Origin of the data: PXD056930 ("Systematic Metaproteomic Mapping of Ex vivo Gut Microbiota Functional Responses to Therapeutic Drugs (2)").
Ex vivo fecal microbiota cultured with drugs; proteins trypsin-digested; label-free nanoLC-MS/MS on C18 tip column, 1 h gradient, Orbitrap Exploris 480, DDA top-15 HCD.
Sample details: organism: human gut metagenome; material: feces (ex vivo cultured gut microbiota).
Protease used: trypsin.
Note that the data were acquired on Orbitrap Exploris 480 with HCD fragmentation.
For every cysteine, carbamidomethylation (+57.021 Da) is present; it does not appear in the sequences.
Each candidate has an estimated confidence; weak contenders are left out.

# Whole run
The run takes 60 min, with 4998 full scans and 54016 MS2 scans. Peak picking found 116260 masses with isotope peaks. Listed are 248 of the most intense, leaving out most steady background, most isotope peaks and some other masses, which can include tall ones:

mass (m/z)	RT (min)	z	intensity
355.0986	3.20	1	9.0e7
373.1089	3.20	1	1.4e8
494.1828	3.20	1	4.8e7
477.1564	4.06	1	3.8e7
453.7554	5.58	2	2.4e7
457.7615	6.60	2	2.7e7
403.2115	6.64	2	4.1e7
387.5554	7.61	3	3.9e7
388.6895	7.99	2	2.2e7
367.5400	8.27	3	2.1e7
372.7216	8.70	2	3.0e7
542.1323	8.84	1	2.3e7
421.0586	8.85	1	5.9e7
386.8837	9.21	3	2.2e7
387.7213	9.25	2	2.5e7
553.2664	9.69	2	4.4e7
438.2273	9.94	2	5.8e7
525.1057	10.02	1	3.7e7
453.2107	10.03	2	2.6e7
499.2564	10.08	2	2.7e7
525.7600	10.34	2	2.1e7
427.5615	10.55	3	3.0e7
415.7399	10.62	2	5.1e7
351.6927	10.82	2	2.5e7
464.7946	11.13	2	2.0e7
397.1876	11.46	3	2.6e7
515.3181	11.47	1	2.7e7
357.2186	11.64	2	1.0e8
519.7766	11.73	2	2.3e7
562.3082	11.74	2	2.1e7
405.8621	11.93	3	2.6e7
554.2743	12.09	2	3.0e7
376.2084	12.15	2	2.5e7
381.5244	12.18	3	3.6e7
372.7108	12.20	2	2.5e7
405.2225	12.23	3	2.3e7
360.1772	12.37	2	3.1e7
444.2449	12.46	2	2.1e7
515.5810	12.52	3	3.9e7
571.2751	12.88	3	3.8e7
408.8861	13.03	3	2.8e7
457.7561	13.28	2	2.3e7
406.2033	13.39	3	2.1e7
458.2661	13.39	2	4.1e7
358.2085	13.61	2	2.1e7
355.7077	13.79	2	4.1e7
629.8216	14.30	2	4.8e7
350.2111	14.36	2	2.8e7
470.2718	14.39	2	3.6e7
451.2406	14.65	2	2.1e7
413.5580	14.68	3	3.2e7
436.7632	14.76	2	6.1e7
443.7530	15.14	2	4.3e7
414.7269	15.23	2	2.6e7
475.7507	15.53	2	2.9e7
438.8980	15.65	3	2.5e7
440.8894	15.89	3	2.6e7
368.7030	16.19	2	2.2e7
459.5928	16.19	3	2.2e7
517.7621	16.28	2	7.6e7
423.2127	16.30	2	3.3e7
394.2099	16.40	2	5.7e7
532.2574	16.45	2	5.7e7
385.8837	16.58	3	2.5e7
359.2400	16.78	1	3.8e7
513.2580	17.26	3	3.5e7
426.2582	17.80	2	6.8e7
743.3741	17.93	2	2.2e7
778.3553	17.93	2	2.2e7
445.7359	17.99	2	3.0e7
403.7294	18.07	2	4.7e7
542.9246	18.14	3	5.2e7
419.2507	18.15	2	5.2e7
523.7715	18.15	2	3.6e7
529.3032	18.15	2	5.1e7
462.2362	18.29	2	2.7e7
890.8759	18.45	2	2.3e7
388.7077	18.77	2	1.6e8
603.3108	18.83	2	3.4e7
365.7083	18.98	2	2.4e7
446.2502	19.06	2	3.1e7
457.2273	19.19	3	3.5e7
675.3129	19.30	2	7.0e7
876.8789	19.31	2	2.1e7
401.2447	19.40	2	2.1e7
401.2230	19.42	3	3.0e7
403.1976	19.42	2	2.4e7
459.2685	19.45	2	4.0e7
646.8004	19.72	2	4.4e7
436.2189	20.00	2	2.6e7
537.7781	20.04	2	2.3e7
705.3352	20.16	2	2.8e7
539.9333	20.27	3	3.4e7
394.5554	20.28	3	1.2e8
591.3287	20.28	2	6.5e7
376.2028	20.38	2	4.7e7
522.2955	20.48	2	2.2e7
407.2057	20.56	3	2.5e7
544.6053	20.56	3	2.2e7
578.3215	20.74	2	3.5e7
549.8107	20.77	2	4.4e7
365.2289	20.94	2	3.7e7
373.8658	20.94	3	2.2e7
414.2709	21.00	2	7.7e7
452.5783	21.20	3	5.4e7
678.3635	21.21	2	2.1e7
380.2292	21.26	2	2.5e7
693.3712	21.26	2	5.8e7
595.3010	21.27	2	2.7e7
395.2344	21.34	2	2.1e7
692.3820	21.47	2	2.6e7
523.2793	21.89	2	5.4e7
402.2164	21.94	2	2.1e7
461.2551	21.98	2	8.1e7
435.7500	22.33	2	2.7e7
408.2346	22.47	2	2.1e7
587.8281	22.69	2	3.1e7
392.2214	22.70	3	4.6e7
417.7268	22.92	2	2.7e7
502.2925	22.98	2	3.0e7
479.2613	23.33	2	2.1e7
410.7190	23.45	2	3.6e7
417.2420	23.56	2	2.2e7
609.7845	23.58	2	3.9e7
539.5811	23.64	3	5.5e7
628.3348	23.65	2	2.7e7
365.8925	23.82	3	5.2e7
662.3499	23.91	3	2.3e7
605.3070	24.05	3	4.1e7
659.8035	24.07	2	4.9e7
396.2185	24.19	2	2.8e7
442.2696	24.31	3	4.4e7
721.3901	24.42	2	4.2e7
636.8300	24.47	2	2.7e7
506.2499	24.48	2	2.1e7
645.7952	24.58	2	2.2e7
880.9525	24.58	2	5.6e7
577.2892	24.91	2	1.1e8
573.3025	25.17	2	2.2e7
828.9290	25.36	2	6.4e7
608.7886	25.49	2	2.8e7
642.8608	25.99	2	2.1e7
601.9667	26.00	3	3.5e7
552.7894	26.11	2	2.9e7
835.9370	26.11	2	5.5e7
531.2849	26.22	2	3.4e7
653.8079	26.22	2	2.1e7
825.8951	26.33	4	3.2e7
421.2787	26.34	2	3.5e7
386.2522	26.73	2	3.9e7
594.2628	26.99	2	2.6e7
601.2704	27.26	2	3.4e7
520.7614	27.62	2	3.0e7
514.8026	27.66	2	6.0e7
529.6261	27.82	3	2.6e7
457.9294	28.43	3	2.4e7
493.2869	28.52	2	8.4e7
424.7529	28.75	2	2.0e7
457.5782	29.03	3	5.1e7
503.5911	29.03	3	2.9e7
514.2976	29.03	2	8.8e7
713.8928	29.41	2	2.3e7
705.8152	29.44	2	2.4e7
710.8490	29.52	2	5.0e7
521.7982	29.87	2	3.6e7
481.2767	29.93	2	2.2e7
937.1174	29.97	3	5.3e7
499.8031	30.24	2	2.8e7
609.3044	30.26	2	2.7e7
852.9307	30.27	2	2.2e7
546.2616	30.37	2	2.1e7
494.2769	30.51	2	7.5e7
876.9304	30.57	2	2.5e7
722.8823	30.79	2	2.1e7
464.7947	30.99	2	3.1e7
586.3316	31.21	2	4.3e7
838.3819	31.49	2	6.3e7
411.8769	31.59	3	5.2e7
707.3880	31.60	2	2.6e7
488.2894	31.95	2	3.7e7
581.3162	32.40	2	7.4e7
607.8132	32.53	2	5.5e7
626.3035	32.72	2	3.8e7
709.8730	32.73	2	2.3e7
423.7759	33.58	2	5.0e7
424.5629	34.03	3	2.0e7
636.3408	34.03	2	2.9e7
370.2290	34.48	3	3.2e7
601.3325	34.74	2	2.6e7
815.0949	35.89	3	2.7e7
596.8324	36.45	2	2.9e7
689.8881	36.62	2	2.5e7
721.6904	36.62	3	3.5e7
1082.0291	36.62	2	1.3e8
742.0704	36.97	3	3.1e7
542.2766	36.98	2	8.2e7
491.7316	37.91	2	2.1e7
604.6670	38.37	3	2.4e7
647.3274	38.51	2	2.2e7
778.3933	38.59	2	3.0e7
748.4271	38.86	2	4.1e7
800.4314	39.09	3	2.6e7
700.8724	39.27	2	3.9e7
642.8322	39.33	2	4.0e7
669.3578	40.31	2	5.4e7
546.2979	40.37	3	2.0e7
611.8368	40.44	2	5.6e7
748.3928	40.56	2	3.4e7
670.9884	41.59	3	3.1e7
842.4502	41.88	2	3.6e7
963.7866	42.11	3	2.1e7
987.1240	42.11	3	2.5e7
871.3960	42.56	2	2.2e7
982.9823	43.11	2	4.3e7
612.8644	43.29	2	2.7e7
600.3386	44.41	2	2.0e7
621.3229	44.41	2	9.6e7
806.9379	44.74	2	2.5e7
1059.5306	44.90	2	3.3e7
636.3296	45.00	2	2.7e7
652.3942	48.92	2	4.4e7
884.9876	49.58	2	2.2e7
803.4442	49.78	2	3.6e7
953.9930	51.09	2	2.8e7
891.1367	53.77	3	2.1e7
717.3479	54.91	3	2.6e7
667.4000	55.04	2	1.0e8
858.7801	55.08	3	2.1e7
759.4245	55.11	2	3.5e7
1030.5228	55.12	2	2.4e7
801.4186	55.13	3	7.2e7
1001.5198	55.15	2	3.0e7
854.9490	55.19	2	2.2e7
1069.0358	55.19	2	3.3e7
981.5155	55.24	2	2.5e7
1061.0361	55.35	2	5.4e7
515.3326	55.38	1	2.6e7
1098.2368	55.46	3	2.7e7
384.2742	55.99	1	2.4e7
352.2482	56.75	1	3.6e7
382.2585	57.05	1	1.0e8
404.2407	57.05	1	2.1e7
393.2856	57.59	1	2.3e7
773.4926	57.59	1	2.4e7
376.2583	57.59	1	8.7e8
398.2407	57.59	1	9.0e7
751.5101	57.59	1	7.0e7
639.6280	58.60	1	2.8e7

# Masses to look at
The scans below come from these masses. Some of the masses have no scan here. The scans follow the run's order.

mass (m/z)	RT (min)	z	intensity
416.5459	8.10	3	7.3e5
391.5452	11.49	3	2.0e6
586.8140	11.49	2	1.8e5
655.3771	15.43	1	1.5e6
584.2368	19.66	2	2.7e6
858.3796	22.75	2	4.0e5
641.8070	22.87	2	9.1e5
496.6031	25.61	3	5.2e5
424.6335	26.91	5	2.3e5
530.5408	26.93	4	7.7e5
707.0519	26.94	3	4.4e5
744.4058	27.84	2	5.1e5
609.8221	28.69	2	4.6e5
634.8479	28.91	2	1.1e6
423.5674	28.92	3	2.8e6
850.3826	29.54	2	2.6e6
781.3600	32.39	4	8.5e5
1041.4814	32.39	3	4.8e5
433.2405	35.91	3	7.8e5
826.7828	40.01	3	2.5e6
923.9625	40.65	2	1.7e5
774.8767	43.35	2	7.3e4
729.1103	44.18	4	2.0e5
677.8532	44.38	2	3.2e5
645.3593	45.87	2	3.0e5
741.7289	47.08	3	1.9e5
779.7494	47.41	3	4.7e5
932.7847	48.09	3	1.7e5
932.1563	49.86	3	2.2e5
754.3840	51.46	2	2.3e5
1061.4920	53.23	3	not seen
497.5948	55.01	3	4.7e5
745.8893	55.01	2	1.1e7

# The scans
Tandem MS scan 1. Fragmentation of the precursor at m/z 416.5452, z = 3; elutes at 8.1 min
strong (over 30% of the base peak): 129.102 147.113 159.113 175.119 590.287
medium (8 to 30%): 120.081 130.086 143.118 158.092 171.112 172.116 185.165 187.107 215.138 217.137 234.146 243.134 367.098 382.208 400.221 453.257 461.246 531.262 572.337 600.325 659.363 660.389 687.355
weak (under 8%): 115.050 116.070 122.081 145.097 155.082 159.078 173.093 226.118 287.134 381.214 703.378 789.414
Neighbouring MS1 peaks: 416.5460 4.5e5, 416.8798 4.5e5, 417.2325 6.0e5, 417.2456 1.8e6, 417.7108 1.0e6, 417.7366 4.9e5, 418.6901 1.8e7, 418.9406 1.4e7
Ranking:
- SVGGGTEERVEK [leaning]
Labelled peaks: 147.113 -> y1 | 789.414 -> y6 | 531.262 -> y10(2+) | 187.107 -> b2 | 129.102 -> y1-18 | 130.086 -> y1-17 | 226.118 -> b3-18 | 159.113 -> a2

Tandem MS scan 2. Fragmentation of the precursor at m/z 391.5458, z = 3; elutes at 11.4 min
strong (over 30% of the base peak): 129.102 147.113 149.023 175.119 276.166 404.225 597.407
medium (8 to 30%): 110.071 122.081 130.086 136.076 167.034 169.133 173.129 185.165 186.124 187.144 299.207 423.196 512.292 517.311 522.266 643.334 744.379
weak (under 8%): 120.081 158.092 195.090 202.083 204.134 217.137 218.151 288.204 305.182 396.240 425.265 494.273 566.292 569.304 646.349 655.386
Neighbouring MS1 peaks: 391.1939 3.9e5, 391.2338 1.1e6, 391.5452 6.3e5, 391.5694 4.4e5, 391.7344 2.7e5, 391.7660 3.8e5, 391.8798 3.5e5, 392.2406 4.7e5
Ranking:
- KSGGVTMSHLR [confident]
Labelled peaks: 175.119 -> y1 | 288.204 -> y2 | 425.265 -> y3 | 512.292 -> y4 | 643.334 -> y5 | 744.379 -> y6 | 158.092 -> y1-17 | 110.071 -> Imm-H

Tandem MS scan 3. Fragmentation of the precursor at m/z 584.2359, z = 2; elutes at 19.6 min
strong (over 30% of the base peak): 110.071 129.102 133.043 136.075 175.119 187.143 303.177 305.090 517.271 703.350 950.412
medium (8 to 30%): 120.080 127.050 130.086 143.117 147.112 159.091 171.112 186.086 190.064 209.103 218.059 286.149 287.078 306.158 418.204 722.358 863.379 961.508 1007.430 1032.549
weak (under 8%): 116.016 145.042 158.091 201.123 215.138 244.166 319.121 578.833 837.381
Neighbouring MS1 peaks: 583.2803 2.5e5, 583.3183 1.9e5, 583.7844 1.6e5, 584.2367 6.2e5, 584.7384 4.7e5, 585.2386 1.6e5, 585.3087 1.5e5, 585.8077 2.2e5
Ranking:
- CGSCWVDQR [confident]
Labelled peaks: 175.119 -> y1 | 303.177 -> y2 | 418.204 -> y3 | 517.271 -> y4 | 703.350 -> y5 | 863.379 -> y6 | 950.412 -> y7 | 1007.430 -> y8 | 218.059 -> b2 | 305.090 -> b3 | 158.091 -> y1-17 | 286.149 -> y2-17 | 287.078 -> b3-18 | 133.043 -> a1 | 190.064 -> a2 | 159.091 -> Imm-W

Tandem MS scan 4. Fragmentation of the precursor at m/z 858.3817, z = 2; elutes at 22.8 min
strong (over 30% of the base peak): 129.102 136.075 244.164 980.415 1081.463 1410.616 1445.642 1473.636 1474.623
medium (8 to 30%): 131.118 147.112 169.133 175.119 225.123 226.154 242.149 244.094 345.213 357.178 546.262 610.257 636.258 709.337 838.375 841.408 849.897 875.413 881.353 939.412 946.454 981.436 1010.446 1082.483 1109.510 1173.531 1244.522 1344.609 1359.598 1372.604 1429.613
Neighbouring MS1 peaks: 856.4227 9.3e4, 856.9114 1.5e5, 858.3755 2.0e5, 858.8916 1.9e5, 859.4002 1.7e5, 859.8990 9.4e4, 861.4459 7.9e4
Ranking:
- IQDADYATEVSNM[Oxidation]SR [confident]
Labelled peaks: 175.119 -> y1 | 610.257 -> y5 | 709.337 -> y6 | 838.375 -> y7 | 939.412 -> y8 | 1010.446 -> y9 | 1173.531 -> y10 | 1359.598 -> y12 | 1474.623 -> y13 | 242.149 -> b2 | 357.178 -> b3 | 546.262 -> y5-64 | 636.258 -> y11-17(2+) | 1410.616 -> y13-64 | 225.123 -> b2-17 | 136.075 -> Imm-Y

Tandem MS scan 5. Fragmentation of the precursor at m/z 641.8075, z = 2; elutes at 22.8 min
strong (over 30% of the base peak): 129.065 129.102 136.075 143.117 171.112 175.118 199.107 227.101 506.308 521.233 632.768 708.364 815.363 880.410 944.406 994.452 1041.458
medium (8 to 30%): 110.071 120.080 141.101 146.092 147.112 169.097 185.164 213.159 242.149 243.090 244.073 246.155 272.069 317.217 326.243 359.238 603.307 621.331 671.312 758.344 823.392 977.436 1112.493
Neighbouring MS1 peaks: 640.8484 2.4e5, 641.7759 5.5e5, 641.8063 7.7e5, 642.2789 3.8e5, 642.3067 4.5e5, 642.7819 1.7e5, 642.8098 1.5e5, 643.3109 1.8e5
Ranking:
- AVAPEGSGFYER [confident]
Labelled peaks: 175.118 -> y1 | 671.312 -> y5 | 758.344 -> y6 | 815.363 -> y7 | 944.406 -> y8 | 1041.458 -> y9 | 521.233 -> y9(2+) | 1112.493 -> y10 | 171.112 -> b2 | 242.149 -> b3 | 143.117 -> a2 | 141.101 -> internal-AP-28 | 169.097 -> internal-AP | 199.107 -> internal-PE-28 | 227.101 -> internal-PE | 120.080 -> Imm-F | 136.075 -> Imm-Y

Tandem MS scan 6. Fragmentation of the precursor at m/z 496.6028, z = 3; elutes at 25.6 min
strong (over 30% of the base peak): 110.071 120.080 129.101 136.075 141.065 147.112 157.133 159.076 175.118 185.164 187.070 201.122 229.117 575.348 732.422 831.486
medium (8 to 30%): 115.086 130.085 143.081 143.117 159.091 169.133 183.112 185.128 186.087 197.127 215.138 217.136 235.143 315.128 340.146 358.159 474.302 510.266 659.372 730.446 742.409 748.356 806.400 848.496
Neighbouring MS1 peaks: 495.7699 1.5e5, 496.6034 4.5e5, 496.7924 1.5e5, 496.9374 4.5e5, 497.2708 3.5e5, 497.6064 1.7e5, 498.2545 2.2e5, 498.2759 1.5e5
Ranking:
- GEEVEIVGIKDTAK [fairly confident]
Labelled peaks: 147.112 -> y1 | 732.422 -> y7 | 831.486 -> y8 | 187.070 -> b2 | 129.101 -> y1-18 | 130.085 -> y1-17 | 201.122 -> y2-17 | 159.076 -> a2 | 358.159 -> internal-EEV

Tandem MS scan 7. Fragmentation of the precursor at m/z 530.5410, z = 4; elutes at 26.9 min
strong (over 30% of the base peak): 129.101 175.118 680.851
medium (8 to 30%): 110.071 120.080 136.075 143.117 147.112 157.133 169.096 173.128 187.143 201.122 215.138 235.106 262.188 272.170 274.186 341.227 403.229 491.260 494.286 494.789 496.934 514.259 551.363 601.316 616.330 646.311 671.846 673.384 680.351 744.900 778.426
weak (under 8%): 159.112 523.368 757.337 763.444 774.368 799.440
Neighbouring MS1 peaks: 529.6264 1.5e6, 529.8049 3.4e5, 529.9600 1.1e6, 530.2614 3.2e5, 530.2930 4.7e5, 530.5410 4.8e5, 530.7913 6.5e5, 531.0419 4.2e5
Ranking:
- ALRPLPDKFHGLQDQEVR [fairly confident]
Labelled peaks: 175.118 -> y1 | 274.186 -> y2 | 403.229 -> y3 | 646.311 -> y5 | 774.368 -> y6 | 341.227 -> b3 | 551.363 -> b5 | 763.444 -> b7 | 673.384 -> b12(2+) | 514.259 -> y4-17 | 757.337 -> y6-17 | 157.133 -> a2 | 523.368 -> a5 | 110.071 -> Imm-H | 120.080 -> Imm-F

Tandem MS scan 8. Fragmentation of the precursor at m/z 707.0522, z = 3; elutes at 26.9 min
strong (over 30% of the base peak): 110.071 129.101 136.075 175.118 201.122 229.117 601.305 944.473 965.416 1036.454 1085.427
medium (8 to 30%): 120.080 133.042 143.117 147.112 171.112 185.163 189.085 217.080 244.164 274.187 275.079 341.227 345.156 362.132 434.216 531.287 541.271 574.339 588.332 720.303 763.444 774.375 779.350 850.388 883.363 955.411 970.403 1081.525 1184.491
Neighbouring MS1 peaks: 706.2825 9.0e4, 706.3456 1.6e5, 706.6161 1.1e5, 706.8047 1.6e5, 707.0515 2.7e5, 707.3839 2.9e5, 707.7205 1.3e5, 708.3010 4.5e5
Same neutral mass as scan 7, at another charge and at about the same time. Recurring here: that scan's b3, b7, y1, y2 and y6.
Ranking:
- ALRPLPDKFHGLQDQEVR [fairly confident]
Labelled peaks: 175.118 -> y1 | 274.187 -> y2 | 531.287 -> y4 | 774.375 -> y6 | 944.473 -> y8 | 1081.525 -> y9 | 541.271 -> y9(2+) | 341.227 -> b3 | 763.444 -> b7 | 588.332 -> b10(2+) | 110.071 -> Imm-H | 120.080 -> Imm-F

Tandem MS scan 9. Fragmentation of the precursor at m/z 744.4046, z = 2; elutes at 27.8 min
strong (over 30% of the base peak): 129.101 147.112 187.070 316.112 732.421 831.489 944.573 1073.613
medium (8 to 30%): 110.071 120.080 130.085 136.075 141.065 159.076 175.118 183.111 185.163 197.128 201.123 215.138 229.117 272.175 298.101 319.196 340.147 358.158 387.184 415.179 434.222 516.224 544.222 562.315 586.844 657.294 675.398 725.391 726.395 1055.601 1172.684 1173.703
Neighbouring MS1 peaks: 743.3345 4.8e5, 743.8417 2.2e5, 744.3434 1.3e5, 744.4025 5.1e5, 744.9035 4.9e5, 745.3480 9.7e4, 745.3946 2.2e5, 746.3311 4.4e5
The same neutral mass as scan 6, at another charge, but 2 min later. The peaks in common include that scan's b2, y1, y7 and y8.
Ranking:
- GEEVEIVGIKDTAK [confident]
Labelled peaks: 147.112 -> y1 | 319.196 -> y3 | 434.222 -> y4 | 562.315 -> y5 | 675.398 -> y6 | 732.421 -> y7 | 831.489 -> y8 | 944.573 -> y9 | 1073.613 -> y10 | 1172.684 -> y11 | 586.844 -> y11(2+) | 187.070 -> b2 | 316.112 -> b3 | 415.179 -> b4 | 544.222 -> b5 | 129.101 -> y1-18 | 130.085 -> y1-17 | 201.123 -> y2-17 | 1055.601 -> y10-18 | 298.101 -> b3-18 | 159.076 -> a2 | 387.184 -> a4 | 516.224 -> a5 | 229.117 -> internal-EV | 340.147 -> internal-EEV-18 | 358.158 -> internal-EEV

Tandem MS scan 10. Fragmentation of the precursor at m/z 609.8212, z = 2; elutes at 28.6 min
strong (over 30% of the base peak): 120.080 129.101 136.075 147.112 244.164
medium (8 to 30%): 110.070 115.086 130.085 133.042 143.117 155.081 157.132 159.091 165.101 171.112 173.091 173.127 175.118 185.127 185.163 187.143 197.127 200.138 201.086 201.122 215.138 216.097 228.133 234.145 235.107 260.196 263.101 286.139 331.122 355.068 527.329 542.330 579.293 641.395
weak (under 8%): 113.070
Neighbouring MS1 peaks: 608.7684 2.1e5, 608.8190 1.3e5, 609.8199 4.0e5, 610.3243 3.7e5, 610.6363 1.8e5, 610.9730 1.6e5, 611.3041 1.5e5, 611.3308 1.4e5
Ranking:
- FDSEVVGGAIPK [fairly confident]
Labelled peaks: 147.112 -> y1 | 244.164 -> y2 | 542.330 -> y6 | 641.395 -> y7 | 263.101 -> b2 | 129.101 -> y1-18 | 130.085 -> y1-17 | 235.107 -> a2 | 120.080 -> Imm-F

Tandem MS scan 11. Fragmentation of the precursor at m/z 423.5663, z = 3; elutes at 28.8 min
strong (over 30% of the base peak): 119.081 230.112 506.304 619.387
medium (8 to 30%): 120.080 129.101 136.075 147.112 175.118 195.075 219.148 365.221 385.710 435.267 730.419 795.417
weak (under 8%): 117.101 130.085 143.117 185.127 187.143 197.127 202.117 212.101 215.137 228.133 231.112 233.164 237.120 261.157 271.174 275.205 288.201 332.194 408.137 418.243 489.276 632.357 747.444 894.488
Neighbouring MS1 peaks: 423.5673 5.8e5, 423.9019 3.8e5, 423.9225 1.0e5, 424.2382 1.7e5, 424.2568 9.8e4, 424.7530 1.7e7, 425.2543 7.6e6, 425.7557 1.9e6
Ranking:
- VQFVYDELKK [fairly confident]
Labelled peaks: 147.112 -> y1 | 275.205 -> y2 | 632.357 -> y5 | 795.417 -> y6 | 894.488 -> y7 | 228.133 -> b2 | 129.101 -> y1-18 | 130.085 -> y1-17 | 120.080 -> Imm-F | 136.075 -> Imm-Y

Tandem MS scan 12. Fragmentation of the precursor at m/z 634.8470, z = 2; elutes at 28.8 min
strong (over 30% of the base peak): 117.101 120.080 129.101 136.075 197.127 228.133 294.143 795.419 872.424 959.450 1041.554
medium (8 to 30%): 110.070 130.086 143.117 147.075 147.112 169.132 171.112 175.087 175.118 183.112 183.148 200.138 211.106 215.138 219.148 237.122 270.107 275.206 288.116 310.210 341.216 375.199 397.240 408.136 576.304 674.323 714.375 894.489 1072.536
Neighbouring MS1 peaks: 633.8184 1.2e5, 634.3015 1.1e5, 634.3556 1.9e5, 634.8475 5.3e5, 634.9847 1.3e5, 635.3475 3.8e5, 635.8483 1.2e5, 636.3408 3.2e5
Same neutral mass as scan 11, in a different charge state and at about the same time. The peaks in common include that scan's b2, y1, y2, y6 and y7.
Ranking:
- VQFVYDELKK [confident]
Labelled peaks: 147.112 -> y1 | 275.206 -> y2 | 795.419 -> y6 | 894.489 -> y7 | 1041.554 -> y8 | 228.133 -> b2 | 375.199 -> b3 | 129.101 -> y1-18 | 130.086 -> y1-17 | 576.304 -> y9-18(2+) | 211.106 -> b2-17 | 200.138 -> a2 | 408.136 -> internal-YDE | 120.080 -> Imm-F | 136.075 -> Imm-Y

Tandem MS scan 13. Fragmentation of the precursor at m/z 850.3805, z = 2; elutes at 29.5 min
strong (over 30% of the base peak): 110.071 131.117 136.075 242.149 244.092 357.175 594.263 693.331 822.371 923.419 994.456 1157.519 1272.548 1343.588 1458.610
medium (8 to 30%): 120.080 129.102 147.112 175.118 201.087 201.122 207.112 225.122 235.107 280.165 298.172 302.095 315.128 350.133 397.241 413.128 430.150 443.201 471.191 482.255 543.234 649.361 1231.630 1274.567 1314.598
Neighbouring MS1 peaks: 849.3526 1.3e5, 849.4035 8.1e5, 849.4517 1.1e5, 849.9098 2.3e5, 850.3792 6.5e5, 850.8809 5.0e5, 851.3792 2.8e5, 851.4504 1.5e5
Compared with scan 4, this peptide measures about 16.00 Da lighter. The peaks in common include scan 4's b2, b3 and y1. Shifted by that mass: that scan's y5 to 594.263, y6 to 693.331, y7 to 822.371, y8 to 923.419, y9 to 994.456.
Ranking:
- IQDADYATEVSNMSR [confident]
Labelled peaks: 175.118 -> y1 | 594.263 -> y5 | 693.331 -> y6 | 822.371 -> y7 | 923.419 -> y8 | 994.456 -> y9 | 1157.519 -> y10 | 1272.548 -> y11 | 1343.588 -> y12 | 1458.610 -> y13 | 242.149 -> b2 | 357.175 -> b3 | 543.234 -> b5 | 225.122 -> b2-17 | 207.112 -> internal-YA-28 | 235.107 -> internal-YA | 244.092 -> internal-QD | 302.095 -> internal-DAD | 315.128 -> internal-QDA | 350.133 -> internal-ADY | 136.075 -> Imm-Y

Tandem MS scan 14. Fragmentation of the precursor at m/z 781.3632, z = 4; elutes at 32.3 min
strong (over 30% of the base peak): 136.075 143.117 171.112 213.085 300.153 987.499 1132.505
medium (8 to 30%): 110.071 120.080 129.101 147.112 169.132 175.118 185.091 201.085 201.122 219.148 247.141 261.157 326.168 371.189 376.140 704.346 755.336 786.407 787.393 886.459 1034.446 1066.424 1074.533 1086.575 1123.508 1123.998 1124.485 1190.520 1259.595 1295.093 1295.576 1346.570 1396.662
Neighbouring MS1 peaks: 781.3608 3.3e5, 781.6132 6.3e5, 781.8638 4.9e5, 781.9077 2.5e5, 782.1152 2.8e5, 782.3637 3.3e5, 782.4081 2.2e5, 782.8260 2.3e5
Ranking:
- AVEAYPDIPVCMHQDHGQSPSVCQGAIR [fairly confident]
Labelled peaks: 175.118 -> y1 | 704.346 -> y6 | 987.499 -> y9 | 1074.533 -> y10 | 1259.595 -> y12 | 1396.662 -> y13 | 1034.446 -> y18(2+) | 1132.505 -> y20(2+) | 755.336 -> y20(3+) | 1295.093 -> y23(2+) | 171.112 -> b2 | 300.153 -> b3 | 371.189 -> b4 | 1123.508 -> y20-18(2+) | 1123.998 -> y20-17(2+) | 143.117 -> a2 | 185.091 -> internal-SP | 201.085 -> internal-EA | 213.085 -> internal-PD | 326.168 -> internal-PDI | 110.071 -> Imm-H | 136.075 -> Imm-Y

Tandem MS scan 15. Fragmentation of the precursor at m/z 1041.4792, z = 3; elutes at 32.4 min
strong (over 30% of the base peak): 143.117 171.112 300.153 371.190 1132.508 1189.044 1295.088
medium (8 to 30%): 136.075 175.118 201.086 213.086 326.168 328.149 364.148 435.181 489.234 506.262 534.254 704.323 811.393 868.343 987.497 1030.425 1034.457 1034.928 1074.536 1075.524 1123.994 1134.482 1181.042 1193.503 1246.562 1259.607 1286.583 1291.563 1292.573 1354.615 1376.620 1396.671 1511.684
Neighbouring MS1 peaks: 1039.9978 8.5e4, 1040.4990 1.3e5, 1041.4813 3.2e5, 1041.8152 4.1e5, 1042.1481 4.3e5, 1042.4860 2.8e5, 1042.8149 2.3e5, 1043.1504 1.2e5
The same neutral mass as scan 14, in a different charge state and at about the same time. Recurring here: that scan's y1, y9, y10, y12, y13, y18(2+), y20(2+) and y23(2+).
Ranking:
- AVEAYPDIPVCMHQDHGQSPSVCQGAIR [confident]
Labelled peaks: 175.118 -> y1 | 987.497 -> y9 | 1074.536 -> y10 | 1259.607 -> y12 | 1396.671 -> y13 | 1511.684 -> y14 | 1034.457 -> y18(2+) | 1132.508 -> y20(2+) | 1189.044 -> y21(2+) | 1246.562 -> y22(2+) | 1295.088 -> y23(2+) | 1376.620 -> y24(2+) | 171.112 -> b2 | 300.153 -> b3 | 371.190 -> b4 | 534.254 -> b5 | 1123.994 -> y20-17(2+) | 1286.583 -> y23-17(2+) | 143.117 -> a2 | 506.262 -> a5 | 201.086 -> internal-EA | 213.086 -> internal-PD | 326.168 -> internal-PDI | 364.148 -> internal-EAY | 489.234 -> internal-YPDI | 136.075 -> Imm-Y

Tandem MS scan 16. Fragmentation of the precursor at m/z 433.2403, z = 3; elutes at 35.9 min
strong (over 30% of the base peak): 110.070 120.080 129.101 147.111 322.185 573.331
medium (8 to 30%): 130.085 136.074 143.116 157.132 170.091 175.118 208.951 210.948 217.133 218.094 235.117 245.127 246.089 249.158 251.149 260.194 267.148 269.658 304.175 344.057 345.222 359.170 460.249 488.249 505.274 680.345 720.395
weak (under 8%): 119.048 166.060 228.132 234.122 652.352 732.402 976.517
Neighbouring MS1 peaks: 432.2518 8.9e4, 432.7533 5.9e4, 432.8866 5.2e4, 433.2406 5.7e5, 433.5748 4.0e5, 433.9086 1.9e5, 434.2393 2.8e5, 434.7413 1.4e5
Ranking:
- ALHPFGGINMIK [confident]
Labelled peaks: 147.111 -> y1 | 260.194 -> y2 | 505.274 -> y4 | 732.402 -> y7 | 976.517 -> y9 | 322.185 -> b3 | 680.345 -> b7 | 129.101 -> y1-18 | 130.085 -> y1-17 | 488.249 -> y4-17 | 304.175 -> b3-18 | 157.132 -> a2 | 652.352 -> a7 | 217.133 -> internal-PF-28 | 218.094 -> internal-NM-28 | 228.132 -> internal-IN | 235.117 -> internal-HP | 245.127 -> internal-PF | 246.089 -> internal-NM | 251.149 -> internal-LH | 359.170 -> internal-INM | 110.070 -> Imm-H | 120.080 -> Imm-F

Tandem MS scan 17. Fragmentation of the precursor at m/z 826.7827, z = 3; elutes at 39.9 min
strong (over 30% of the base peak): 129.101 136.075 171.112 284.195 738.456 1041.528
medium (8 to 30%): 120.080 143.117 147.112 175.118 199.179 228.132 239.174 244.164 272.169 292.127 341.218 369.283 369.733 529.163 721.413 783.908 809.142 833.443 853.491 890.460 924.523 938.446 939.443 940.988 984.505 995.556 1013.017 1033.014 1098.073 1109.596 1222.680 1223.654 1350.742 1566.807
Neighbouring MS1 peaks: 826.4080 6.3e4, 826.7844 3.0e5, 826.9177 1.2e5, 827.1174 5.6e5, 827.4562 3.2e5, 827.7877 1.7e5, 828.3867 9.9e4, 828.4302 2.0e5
Ranking:
- LGLLGGSTNVSEGALNAADPIRQPK [confident]
Labelled peaks: 147.112 -> y1 | 244.164 -> y2 | 738.456 -> y6 | 369.733 -> y6(2+) | 853.491 -> y7 | 924.523 -> y8 | 995.556 -> y9 | 1109.596 -> y10 | 1222.680 -> y11 | 1350.742 -> y13 | 1566.807 -> y15 | 783.908 -> y15(2+) | 833.443 -> y16(2+) | 890.460 -> y17(2+) | 940.988 -> y18(2+) | 984.505 -> y19(2+) | 1013.017 -> y20(2+) | 1041.528 -> y21(2+) | 1098.073 -> y22(2+) | 171.112 -> b2 | 284.195 -> b3 | 129.101 -> y1-18 | 1033.014 -> y21-17(2+) | 143.117 -> a2 | 228.132 -> internal-LN | 341.218 -> internal-GLLG

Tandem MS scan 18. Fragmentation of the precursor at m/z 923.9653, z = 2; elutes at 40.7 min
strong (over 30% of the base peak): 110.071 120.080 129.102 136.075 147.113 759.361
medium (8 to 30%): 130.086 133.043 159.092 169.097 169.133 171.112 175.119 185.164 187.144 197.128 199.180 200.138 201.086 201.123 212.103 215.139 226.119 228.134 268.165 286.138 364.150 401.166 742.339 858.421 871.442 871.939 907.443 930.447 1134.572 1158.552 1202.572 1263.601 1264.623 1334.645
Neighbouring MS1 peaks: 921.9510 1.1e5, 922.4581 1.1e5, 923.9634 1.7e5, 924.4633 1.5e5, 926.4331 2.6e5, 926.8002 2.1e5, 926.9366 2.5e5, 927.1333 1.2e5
Ranking:
- VADNIAEYLVPQESGNK [confident]
Labelled peaks: 147.113 -> y1 | 759.361 -> y7 | 858.421 -> y8 | 1134.572 -> y10 | 1263.601 -> y11 | 1334.645 -> y12 | 171.112 -> b2 | 286.138 -> b3 | 129.102 -> y1-18 | 130.086 -> y1-17 | 742.339 -> y7-17 | 364.150 -> internal-AEY | 136.075 -> Imm-Y

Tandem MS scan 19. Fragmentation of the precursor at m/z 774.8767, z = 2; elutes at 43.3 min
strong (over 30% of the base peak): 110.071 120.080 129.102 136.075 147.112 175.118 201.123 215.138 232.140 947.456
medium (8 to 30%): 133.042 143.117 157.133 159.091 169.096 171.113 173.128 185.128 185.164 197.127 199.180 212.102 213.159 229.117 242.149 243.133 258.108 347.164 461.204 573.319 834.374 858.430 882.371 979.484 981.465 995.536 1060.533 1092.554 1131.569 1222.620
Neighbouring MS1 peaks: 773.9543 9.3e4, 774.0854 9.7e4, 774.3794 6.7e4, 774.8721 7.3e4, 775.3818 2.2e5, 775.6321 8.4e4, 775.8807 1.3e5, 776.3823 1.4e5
Ranking:
- LGSCAILDCLVN[Deamidated]GR [confident]
Labelled peaks: 175.118 -> y1 | 232.140 -> y2 | 347.164 -> y3 | 834.374 -> y7 | 947.456 -> y8 | 1060.533 -> y9 | 1131.569 -> y10 | 171.113 -> b2 | 143.117 -> a2 | 133.042 -> Imm-C(cam)

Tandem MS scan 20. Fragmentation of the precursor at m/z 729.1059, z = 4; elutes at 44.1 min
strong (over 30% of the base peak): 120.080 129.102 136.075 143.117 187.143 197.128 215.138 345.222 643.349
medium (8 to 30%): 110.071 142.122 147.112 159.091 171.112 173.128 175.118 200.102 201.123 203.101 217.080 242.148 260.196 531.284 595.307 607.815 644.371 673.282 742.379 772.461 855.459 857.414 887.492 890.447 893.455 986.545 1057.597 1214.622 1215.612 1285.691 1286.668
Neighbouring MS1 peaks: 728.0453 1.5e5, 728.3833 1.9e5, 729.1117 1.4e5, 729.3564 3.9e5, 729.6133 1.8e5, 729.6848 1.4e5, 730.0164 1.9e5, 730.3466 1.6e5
Ranking:
- ITESEFLWQHNQDPMAVDKLADGIR [fairly confident]
Labelled peaks: 175.118 -> y1 | 345.222 -> y3 | 531.284 -> y5 | 644.371 -> y6 | 772.461 -> y7 | 887.492 -> y8 | 986.545 -> y9 | 1057.597 -> y10 | 1285.691 -> y12 | 643.349 -> y12(2+) | 890.447 -> y16(2+) | 857.414 -> y22(3+) | 215.138 -> b2 | 197.128 -> b2-18 | 187.143 -> a2 | 143.117 -> internal-AV-28 | 171.112 -> internal-AV | 217.080 -> internal-ES | 110.071 -> Imm-H | 120.080 -> Imm-F | 159.091 -> Imm-W

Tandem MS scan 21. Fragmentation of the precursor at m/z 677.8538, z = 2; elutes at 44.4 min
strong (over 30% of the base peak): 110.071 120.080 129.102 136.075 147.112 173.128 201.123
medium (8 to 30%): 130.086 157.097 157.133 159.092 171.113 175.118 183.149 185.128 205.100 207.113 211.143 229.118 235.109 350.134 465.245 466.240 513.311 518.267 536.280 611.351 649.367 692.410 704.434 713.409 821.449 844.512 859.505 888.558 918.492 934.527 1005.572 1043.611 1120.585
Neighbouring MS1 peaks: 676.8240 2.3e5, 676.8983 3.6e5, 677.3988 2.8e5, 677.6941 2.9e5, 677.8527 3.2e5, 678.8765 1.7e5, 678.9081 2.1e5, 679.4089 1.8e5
Ranking:
- YADALELIYQR [confident]
Labelled peaks: 175.118 -> y1 | 466.240 -> y3 | 692.410 -> y5 | 821.449 -> y6 | 934.527 -> y7 | 1005.572 -> y8 | 235.109 -> b2 | 350.134 -> b3 | 207.113 -> a2 | 136.075 -> Imm-Y
Probably co-isolated: DLVHAIPLYAIK, charge 2, m/z 676.90; its peaks: 147.112 -> y1 | 229.118 -> b2 | 465.245 -> b4 | 536.280 -> b5 | 649.367 -> b6 | 704.434 -> y6 | 859.505 -> b8 | 888.558 -> y8

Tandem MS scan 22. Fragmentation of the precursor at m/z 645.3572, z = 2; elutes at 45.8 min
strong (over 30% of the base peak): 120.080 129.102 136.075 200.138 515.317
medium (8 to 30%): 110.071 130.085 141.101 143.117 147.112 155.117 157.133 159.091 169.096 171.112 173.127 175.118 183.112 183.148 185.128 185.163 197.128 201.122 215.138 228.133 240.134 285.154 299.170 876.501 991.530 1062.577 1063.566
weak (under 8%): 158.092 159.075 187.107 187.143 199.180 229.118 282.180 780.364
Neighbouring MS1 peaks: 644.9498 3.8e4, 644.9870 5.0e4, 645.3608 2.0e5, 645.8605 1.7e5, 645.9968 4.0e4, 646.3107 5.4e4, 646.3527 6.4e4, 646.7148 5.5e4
Ranking:
- NIADTFLPALSK [fairly confident]
Labelled peaks: 147.112 -> y1 | 515.317 -> y5 | 1062.577 -> y10 | 228.133 -> b2 | 299.170 -> b3 | 129.102 -> y1-18 | 130.085 -> y1-17 | 200.138 -> a2 | 141.101 -> internal-PA-28 | 157.133 -> internal-IA-28 | 169.096 -> internal-PA | 173.127 -> internal-LS-28 | 183.112 -> internal-LS-18 | 185.128 -> internal-IA | 201.122 -> internal-LS | 282.180 -> internal-LPA | 120.080 -> Imm-F

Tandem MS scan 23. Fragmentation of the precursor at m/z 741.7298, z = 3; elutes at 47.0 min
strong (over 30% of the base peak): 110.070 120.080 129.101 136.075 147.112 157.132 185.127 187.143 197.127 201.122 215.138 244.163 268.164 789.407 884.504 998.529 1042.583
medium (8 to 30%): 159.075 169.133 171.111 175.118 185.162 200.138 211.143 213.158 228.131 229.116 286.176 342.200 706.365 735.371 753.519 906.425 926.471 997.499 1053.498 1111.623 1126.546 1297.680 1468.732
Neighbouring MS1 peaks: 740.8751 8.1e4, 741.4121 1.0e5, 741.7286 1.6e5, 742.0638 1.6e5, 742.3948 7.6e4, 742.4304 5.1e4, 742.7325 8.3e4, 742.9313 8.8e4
Ranking:
- IATLENLGATLEAHPLGDYPK [confident]
Labelled peaks: 147.112 -> y1 | 244.163 -> y2 | 789.407 -> y7 | 926.471 -> y8 | 997.499 -> y9 | 1126.546 -> y10 | 706.365 -> y13(2+) | 1468.732 -> y14 | 185.127 -> b2 | 286.176 -> b3 | 1297.680 -> b13 | 129.101 -> y1-18 | 268.164 -> b3-18 | 157.132 -> a2 | 171.111 -> internal-LG | 187.143 -> internal-TL-28 | 197.127 -> internal-TL-18 | 200.138 -> internal-NL-28 | 211.143 -> internal-PL | 215.138 -> internal-TL | 228.131 -> internal-NL | 110.070 -> Imm-H | 136.075 -> Imm-Y

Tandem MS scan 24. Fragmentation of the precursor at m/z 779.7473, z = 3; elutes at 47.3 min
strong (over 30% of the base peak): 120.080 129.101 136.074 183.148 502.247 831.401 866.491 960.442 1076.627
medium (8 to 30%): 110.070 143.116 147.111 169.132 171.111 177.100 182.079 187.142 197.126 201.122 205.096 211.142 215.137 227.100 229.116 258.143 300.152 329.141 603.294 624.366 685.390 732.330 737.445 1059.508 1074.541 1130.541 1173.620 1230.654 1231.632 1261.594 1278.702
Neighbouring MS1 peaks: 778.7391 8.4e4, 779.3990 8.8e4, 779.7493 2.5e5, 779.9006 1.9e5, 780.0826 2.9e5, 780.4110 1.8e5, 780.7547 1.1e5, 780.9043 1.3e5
Ranking:
- KADPVLLEPIMAVEVETPEEK [confident]
Labelled peaks: 147.111 -> y1 | 502.247 -> y4 | 603.294 -> y5 | 732.330 -> y6 | 831.401 -> y7 | 960.442 -> y8 | 1059.508 -> y9 | 1130.541 -> y10 | 1261.594 -> y11 | 624.366 -> b6 | 737.445 -> b7 | 866.491 -> b8 | 1076.627 -> b10 | 1278.702 -> b12 | 129.101 -> y1-18 | 258.143 -> y2-18 | 143.116 -> internal-AV-28 | 169.132 -> internal-PV-28 | 171.111 -> internal-AV | 183.148 -> internal-PI-28 | 197.126 -> internal-PV | 201.122 -> internal-VE-28 | 211.142 -> internal-PI | 227.100 -> internal-EP | 229.116 -> internal-VE | 300.152 -> internal-AVE

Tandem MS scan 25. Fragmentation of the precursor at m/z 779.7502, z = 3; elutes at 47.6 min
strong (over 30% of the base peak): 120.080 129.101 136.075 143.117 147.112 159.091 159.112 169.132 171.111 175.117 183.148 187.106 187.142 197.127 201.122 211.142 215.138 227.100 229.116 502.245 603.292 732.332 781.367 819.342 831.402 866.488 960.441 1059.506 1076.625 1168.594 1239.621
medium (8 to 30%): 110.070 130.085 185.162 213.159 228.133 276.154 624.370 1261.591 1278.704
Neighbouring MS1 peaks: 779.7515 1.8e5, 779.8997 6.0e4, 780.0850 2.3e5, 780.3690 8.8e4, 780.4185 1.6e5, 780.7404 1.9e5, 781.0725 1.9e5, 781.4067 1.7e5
The same precursor as scan 24 and at about the same time. Recurring here: scan 24's y1, y4, y5, y6, y7, y8, y9 and y11.
Ranking:
- KADPVLLEPIMAVEVETPEEK [confident]
Labelled peaks: 147.112 -> y1 | 276.154 -> y2 | 502.245 -> y4 | 603.292 -> y5 | 732.332 -> y6 | 831.402 -> y7 | 960.441 -> y8 | 1059.506 -> y9 | 1261.591 -> y11 | 624.370 -> b6 | 866.488 -> b8 | 1076.625 -> b10 | 1278.704 -> b12 | 129.101 -> y1-18 | 130.085 -> y1-17

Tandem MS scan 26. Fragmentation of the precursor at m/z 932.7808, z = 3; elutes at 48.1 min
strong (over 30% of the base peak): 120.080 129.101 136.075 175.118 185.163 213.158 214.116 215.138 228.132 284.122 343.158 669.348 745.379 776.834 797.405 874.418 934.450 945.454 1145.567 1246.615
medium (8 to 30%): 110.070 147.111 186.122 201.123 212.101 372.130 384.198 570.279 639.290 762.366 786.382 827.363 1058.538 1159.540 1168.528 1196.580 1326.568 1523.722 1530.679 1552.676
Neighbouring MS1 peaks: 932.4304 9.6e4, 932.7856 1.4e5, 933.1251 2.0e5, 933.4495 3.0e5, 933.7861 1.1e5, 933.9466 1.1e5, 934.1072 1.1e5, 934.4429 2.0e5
Ranking:
- FVHWVQPNCPADVTSIAEGALAEER [confident]
Labelled peaks: 175.118 -> y1 | 745.379 -> y7 | 874.418 -> y8 | 945.454 -> y9 | 1058.538 -> y10 | 1145.567 -> y11 | 1246.615 -> y12 | 384.198 -> b3 | 570.279 -> b4 | 669.348 -> b5 | 797.405 -> b6 | 1168.528 -> b9 | 201.123 -> internal-VT | 212.101 -> internal-PN | 228.132 -> internal-VQ | 284.122 -> internal-PAD | 372.130 -> internal-PNC | 110.070 -> Imm-H | 120.080 -> Imm-F

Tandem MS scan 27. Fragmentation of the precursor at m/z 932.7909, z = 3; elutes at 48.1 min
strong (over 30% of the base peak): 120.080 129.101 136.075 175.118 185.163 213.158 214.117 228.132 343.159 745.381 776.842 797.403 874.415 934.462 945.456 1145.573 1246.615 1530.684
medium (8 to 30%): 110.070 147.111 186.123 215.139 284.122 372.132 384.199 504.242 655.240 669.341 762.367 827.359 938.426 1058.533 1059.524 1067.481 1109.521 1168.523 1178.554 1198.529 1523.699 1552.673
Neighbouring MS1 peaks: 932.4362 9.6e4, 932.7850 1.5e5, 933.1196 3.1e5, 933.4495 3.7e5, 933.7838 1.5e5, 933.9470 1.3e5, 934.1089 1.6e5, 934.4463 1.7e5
Same precursor as scan 26 and at about the same time. Shared peaks include scan 26's b9, y1, y7, y8, y9, y10, y11 and y12.
Ranking:
- FVHWVQPNCPADVTSIAEGALAEER [fairly confident]
Labelled peaks: 175.118 -> y1 | 504.242 -> y4 | 745.381 -> y7 | 874.415 -> y8 | 945.456 -> y9 | 1058.533 -> y10 | 1145.573 -> y11 | 1246.615 -> y12 | 384.199 -> b3 | 669.341 -> b5 | 797.403 -> b6 | 1168.523 -> b9 | 228.132 -> internal-VQ | 284.122 -> internal-PAD | 372.132 -> internal-PNC | 110.070 -> Imm-H | 120.080 -> Imm-F

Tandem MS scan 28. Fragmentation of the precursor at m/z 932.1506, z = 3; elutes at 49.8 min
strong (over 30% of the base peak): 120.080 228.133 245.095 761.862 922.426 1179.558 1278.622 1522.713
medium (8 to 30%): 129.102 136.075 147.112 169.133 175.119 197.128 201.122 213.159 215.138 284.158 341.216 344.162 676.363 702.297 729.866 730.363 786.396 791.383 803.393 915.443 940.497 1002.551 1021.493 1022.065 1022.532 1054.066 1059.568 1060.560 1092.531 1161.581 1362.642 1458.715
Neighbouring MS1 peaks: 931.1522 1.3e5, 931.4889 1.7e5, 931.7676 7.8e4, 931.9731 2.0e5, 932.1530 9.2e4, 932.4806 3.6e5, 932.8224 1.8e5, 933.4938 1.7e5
Ranking:
- AGLSDPNRPYGSFLFLGPTGVGKTELT [tentative]
Labelled peaks: 1002.551 -> y10 | 1059.568 -> y11 | 1362.642 -> b13 | 215.138 -> y2-18 | 1458.715 -> b14-17 | 729.866 -> b14-17(2+) | 803.393 -> b15-17(2+) | 120.080 -> Imm-F | 136.075 -> Imm-Y | 730.363 -> b14-17(2+)+i

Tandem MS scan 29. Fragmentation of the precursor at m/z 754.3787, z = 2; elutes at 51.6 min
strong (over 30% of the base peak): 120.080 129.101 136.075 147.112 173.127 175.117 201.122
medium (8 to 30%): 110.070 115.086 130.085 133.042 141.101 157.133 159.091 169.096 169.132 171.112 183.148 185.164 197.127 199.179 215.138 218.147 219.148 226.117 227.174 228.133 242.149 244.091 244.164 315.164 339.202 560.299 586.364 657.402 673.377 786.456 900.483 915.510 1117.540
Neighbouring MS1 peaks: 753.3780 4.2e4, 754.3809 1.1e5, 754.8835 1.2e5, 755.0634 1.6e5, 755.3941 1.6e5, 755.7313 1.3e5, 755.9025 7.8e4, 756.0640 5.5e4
Ranking:
- TVNMM[Oxidation]ELINN[Deamidated]IAK [doubtful]
- TVNMM[Oxidation]ELIN[Deamidated]NIAK [doubtful]
- TVNM[Oxidation]MELIN[Deamidated]NIAK [doubtful]
These differ only in where the modification sits.
Labelled peaks, assuming the first: 147.112 -> y1 | 218.147 -> y2 | 560.299 -> y5 | 673.377 -> y6 | 915.510 -> y8 | 201.122 -> b2 | 315.164 -> b3 | 129.101 -> y1-18 | 130.085 -> y1-17 | 173.127 -> a2

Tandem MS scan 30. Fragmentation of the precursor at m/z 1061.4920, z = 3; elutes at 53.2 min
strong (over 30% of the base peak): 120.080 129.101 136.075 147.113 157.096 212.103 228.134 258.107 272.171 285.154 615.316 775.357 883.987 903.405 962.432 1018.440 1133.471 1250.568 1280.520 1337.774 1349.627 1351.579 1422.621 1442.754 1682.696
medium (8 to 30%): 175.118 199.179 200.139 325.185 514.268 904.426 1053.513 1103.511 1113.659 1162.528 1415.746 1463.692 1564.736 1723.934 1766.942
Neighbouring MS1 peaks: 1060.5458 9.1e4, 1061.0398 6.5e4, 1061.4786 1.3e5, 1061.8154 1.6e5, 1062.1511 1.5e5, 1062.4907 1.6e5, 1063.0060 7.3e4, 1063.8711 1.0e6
Ranking:
- GVQEADFLANVDKLSEDAFDDQCTGANPR [fairly confident]
Labelled peaks: 175.118 -> y1 | 272.171 -> y2 | 514.268 -> y5 | 615.316 -> y6 | 775.357 -> y7 | 903.405 -> y8 | 1018.440 -> y9 | 1133.471 -> y10 | 1280.520 -> y11 | 1351.579 -> y12 | 1682.696 -> y15 | 962.432 -> y17(2+) | 1349.627 -> y24(2+) | 157.096 -> b2 | 285.154 -> b3 | 129.101 -> a2 | 200.139 -> internal-VQ-28 | 212.103 -> internal-NP | 228.134 -> internal-VQ | 258.107 -> internal-QE | 120.080 -> Imm-F

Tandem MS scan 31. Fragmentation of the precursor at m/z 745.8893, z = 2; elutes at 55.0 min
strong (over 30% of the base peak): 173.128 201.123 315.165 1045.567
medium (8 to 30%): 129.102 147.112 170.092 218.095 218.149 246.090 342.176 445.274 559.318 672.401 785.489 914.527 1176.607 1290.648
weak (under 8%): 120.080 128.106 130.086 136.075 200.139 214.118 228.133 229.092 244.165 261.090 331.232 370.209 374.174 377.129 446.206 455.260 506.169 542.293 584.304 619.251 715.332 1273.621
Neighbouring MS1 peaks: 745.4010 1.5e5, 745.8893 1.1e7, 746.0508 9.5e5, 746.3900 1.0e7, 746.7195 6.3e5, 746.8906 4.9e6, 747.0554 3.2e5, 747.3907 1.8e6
Ranking:
- TVNMMELINNIAK [confident]
Labelled peaks: 147.112 -> y1 | 218.149 -> y2 | 331.232 -> y3 | 445.274 -> y4 | 559.318 -> y5 | 672.401 -> y6 | 785.489 -> y7 | 914.527 -> y8 | 1045.567 -> y9 | 1176.607 -> y10 | 1290.648 -> y11 | 201.123 -> b2 | 315.165 -> b3 | 446.206 -> b4 | 1273.621 -> b11 | 129.102 -> y1-18 | 130.086 -> y1-17 | 200.139 -> y2-18 | 542.293 -> y5-17 | 173.128 -> a2 | 214.118 -> internal-VN | 218.095 -> internal-NM-28 | 228.133 -> internal-IN | 229.092 -> internal-NN | 246.090 -> internal-NM | 261.090 -> internal-ME | 342.176 -> internal-INN | 374.174 -> internal-MEL | 377.129 -> internal-NMM | 455.260 -> internal-LINN | 506.169 -> internal-NMME

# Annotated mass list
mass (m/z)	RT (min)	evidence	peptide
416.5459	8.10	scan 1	SVGGGTEERVEK (uncertain)
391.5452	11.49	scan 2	KSGGVTMSHLR
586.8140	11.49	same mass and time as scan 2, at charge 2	KSGGVTMSHLR
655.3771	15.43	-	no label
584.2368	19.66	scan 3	CGSCWVDQR
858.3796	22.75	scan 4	IQDADYATEVSNM[Oxidation]SR
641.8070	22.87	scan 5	AVAPEGSGFYER
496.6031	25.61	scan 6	GEEVEIVGIKDTAK
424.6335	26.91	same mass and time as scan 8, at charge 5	ALRPLPDKFHGLQDQEVR
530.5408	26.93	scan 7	ALRPLPDKFHGLQDQEVR
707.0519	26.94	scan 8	ALRPLPDKFHGLQDQEVR
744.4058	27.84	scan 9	GEEVEIVGIKDTAK
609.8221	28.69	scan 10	FDSEVVGGAIPK
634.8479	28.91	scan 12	VQFVYDELKK
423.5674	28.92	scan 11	VQFVYDELKK
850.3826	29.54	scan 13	IQDADYATEVSNMSR
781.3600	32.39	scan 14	AVEAYPDIPVCMHQDHGQSPSVCQGAIR
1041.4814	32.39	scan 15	AVEAYPDIPVCMHQDHGQSPSVCQGAIR
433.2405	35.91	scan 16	ALHPFGGINMIK
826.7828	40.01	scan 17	LGLLGGSTNVSEGALNAADPIRQPK
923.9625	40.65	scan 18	VADNIAEYLVPQESGNK
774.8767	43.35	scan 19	LGSCAILDCLVN[Deamidated]GR
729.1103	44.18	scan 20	ITESEFLWQHNQDPMAVDKLADGIR
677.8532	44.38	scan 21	YADALELIYQR
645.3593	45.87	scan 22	NIADTFLPALSK
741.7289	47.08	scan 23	IATLENLGATLEAHPLGDYPK
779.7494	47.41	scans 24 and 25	KADPVLLEPIMAVEVETPEEK
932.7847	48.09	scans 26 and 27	FVHWVQPNCPADVTSIAEGALAEER
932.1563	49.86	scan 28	AGLSDPNRPYGSFLFLGPTGVGKTELT (uncertain)
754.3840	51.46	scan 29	TVNMM[Oxidation]ELINN[Deamidated]IAK (site uncertain)
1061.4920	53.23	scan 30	GVQEADFLANVDKLSEDAFDDQCTGANPR
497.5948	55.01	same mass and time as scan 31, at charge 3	TVNMMELINNIAK
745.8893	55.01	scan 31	TVNMMELINNIAK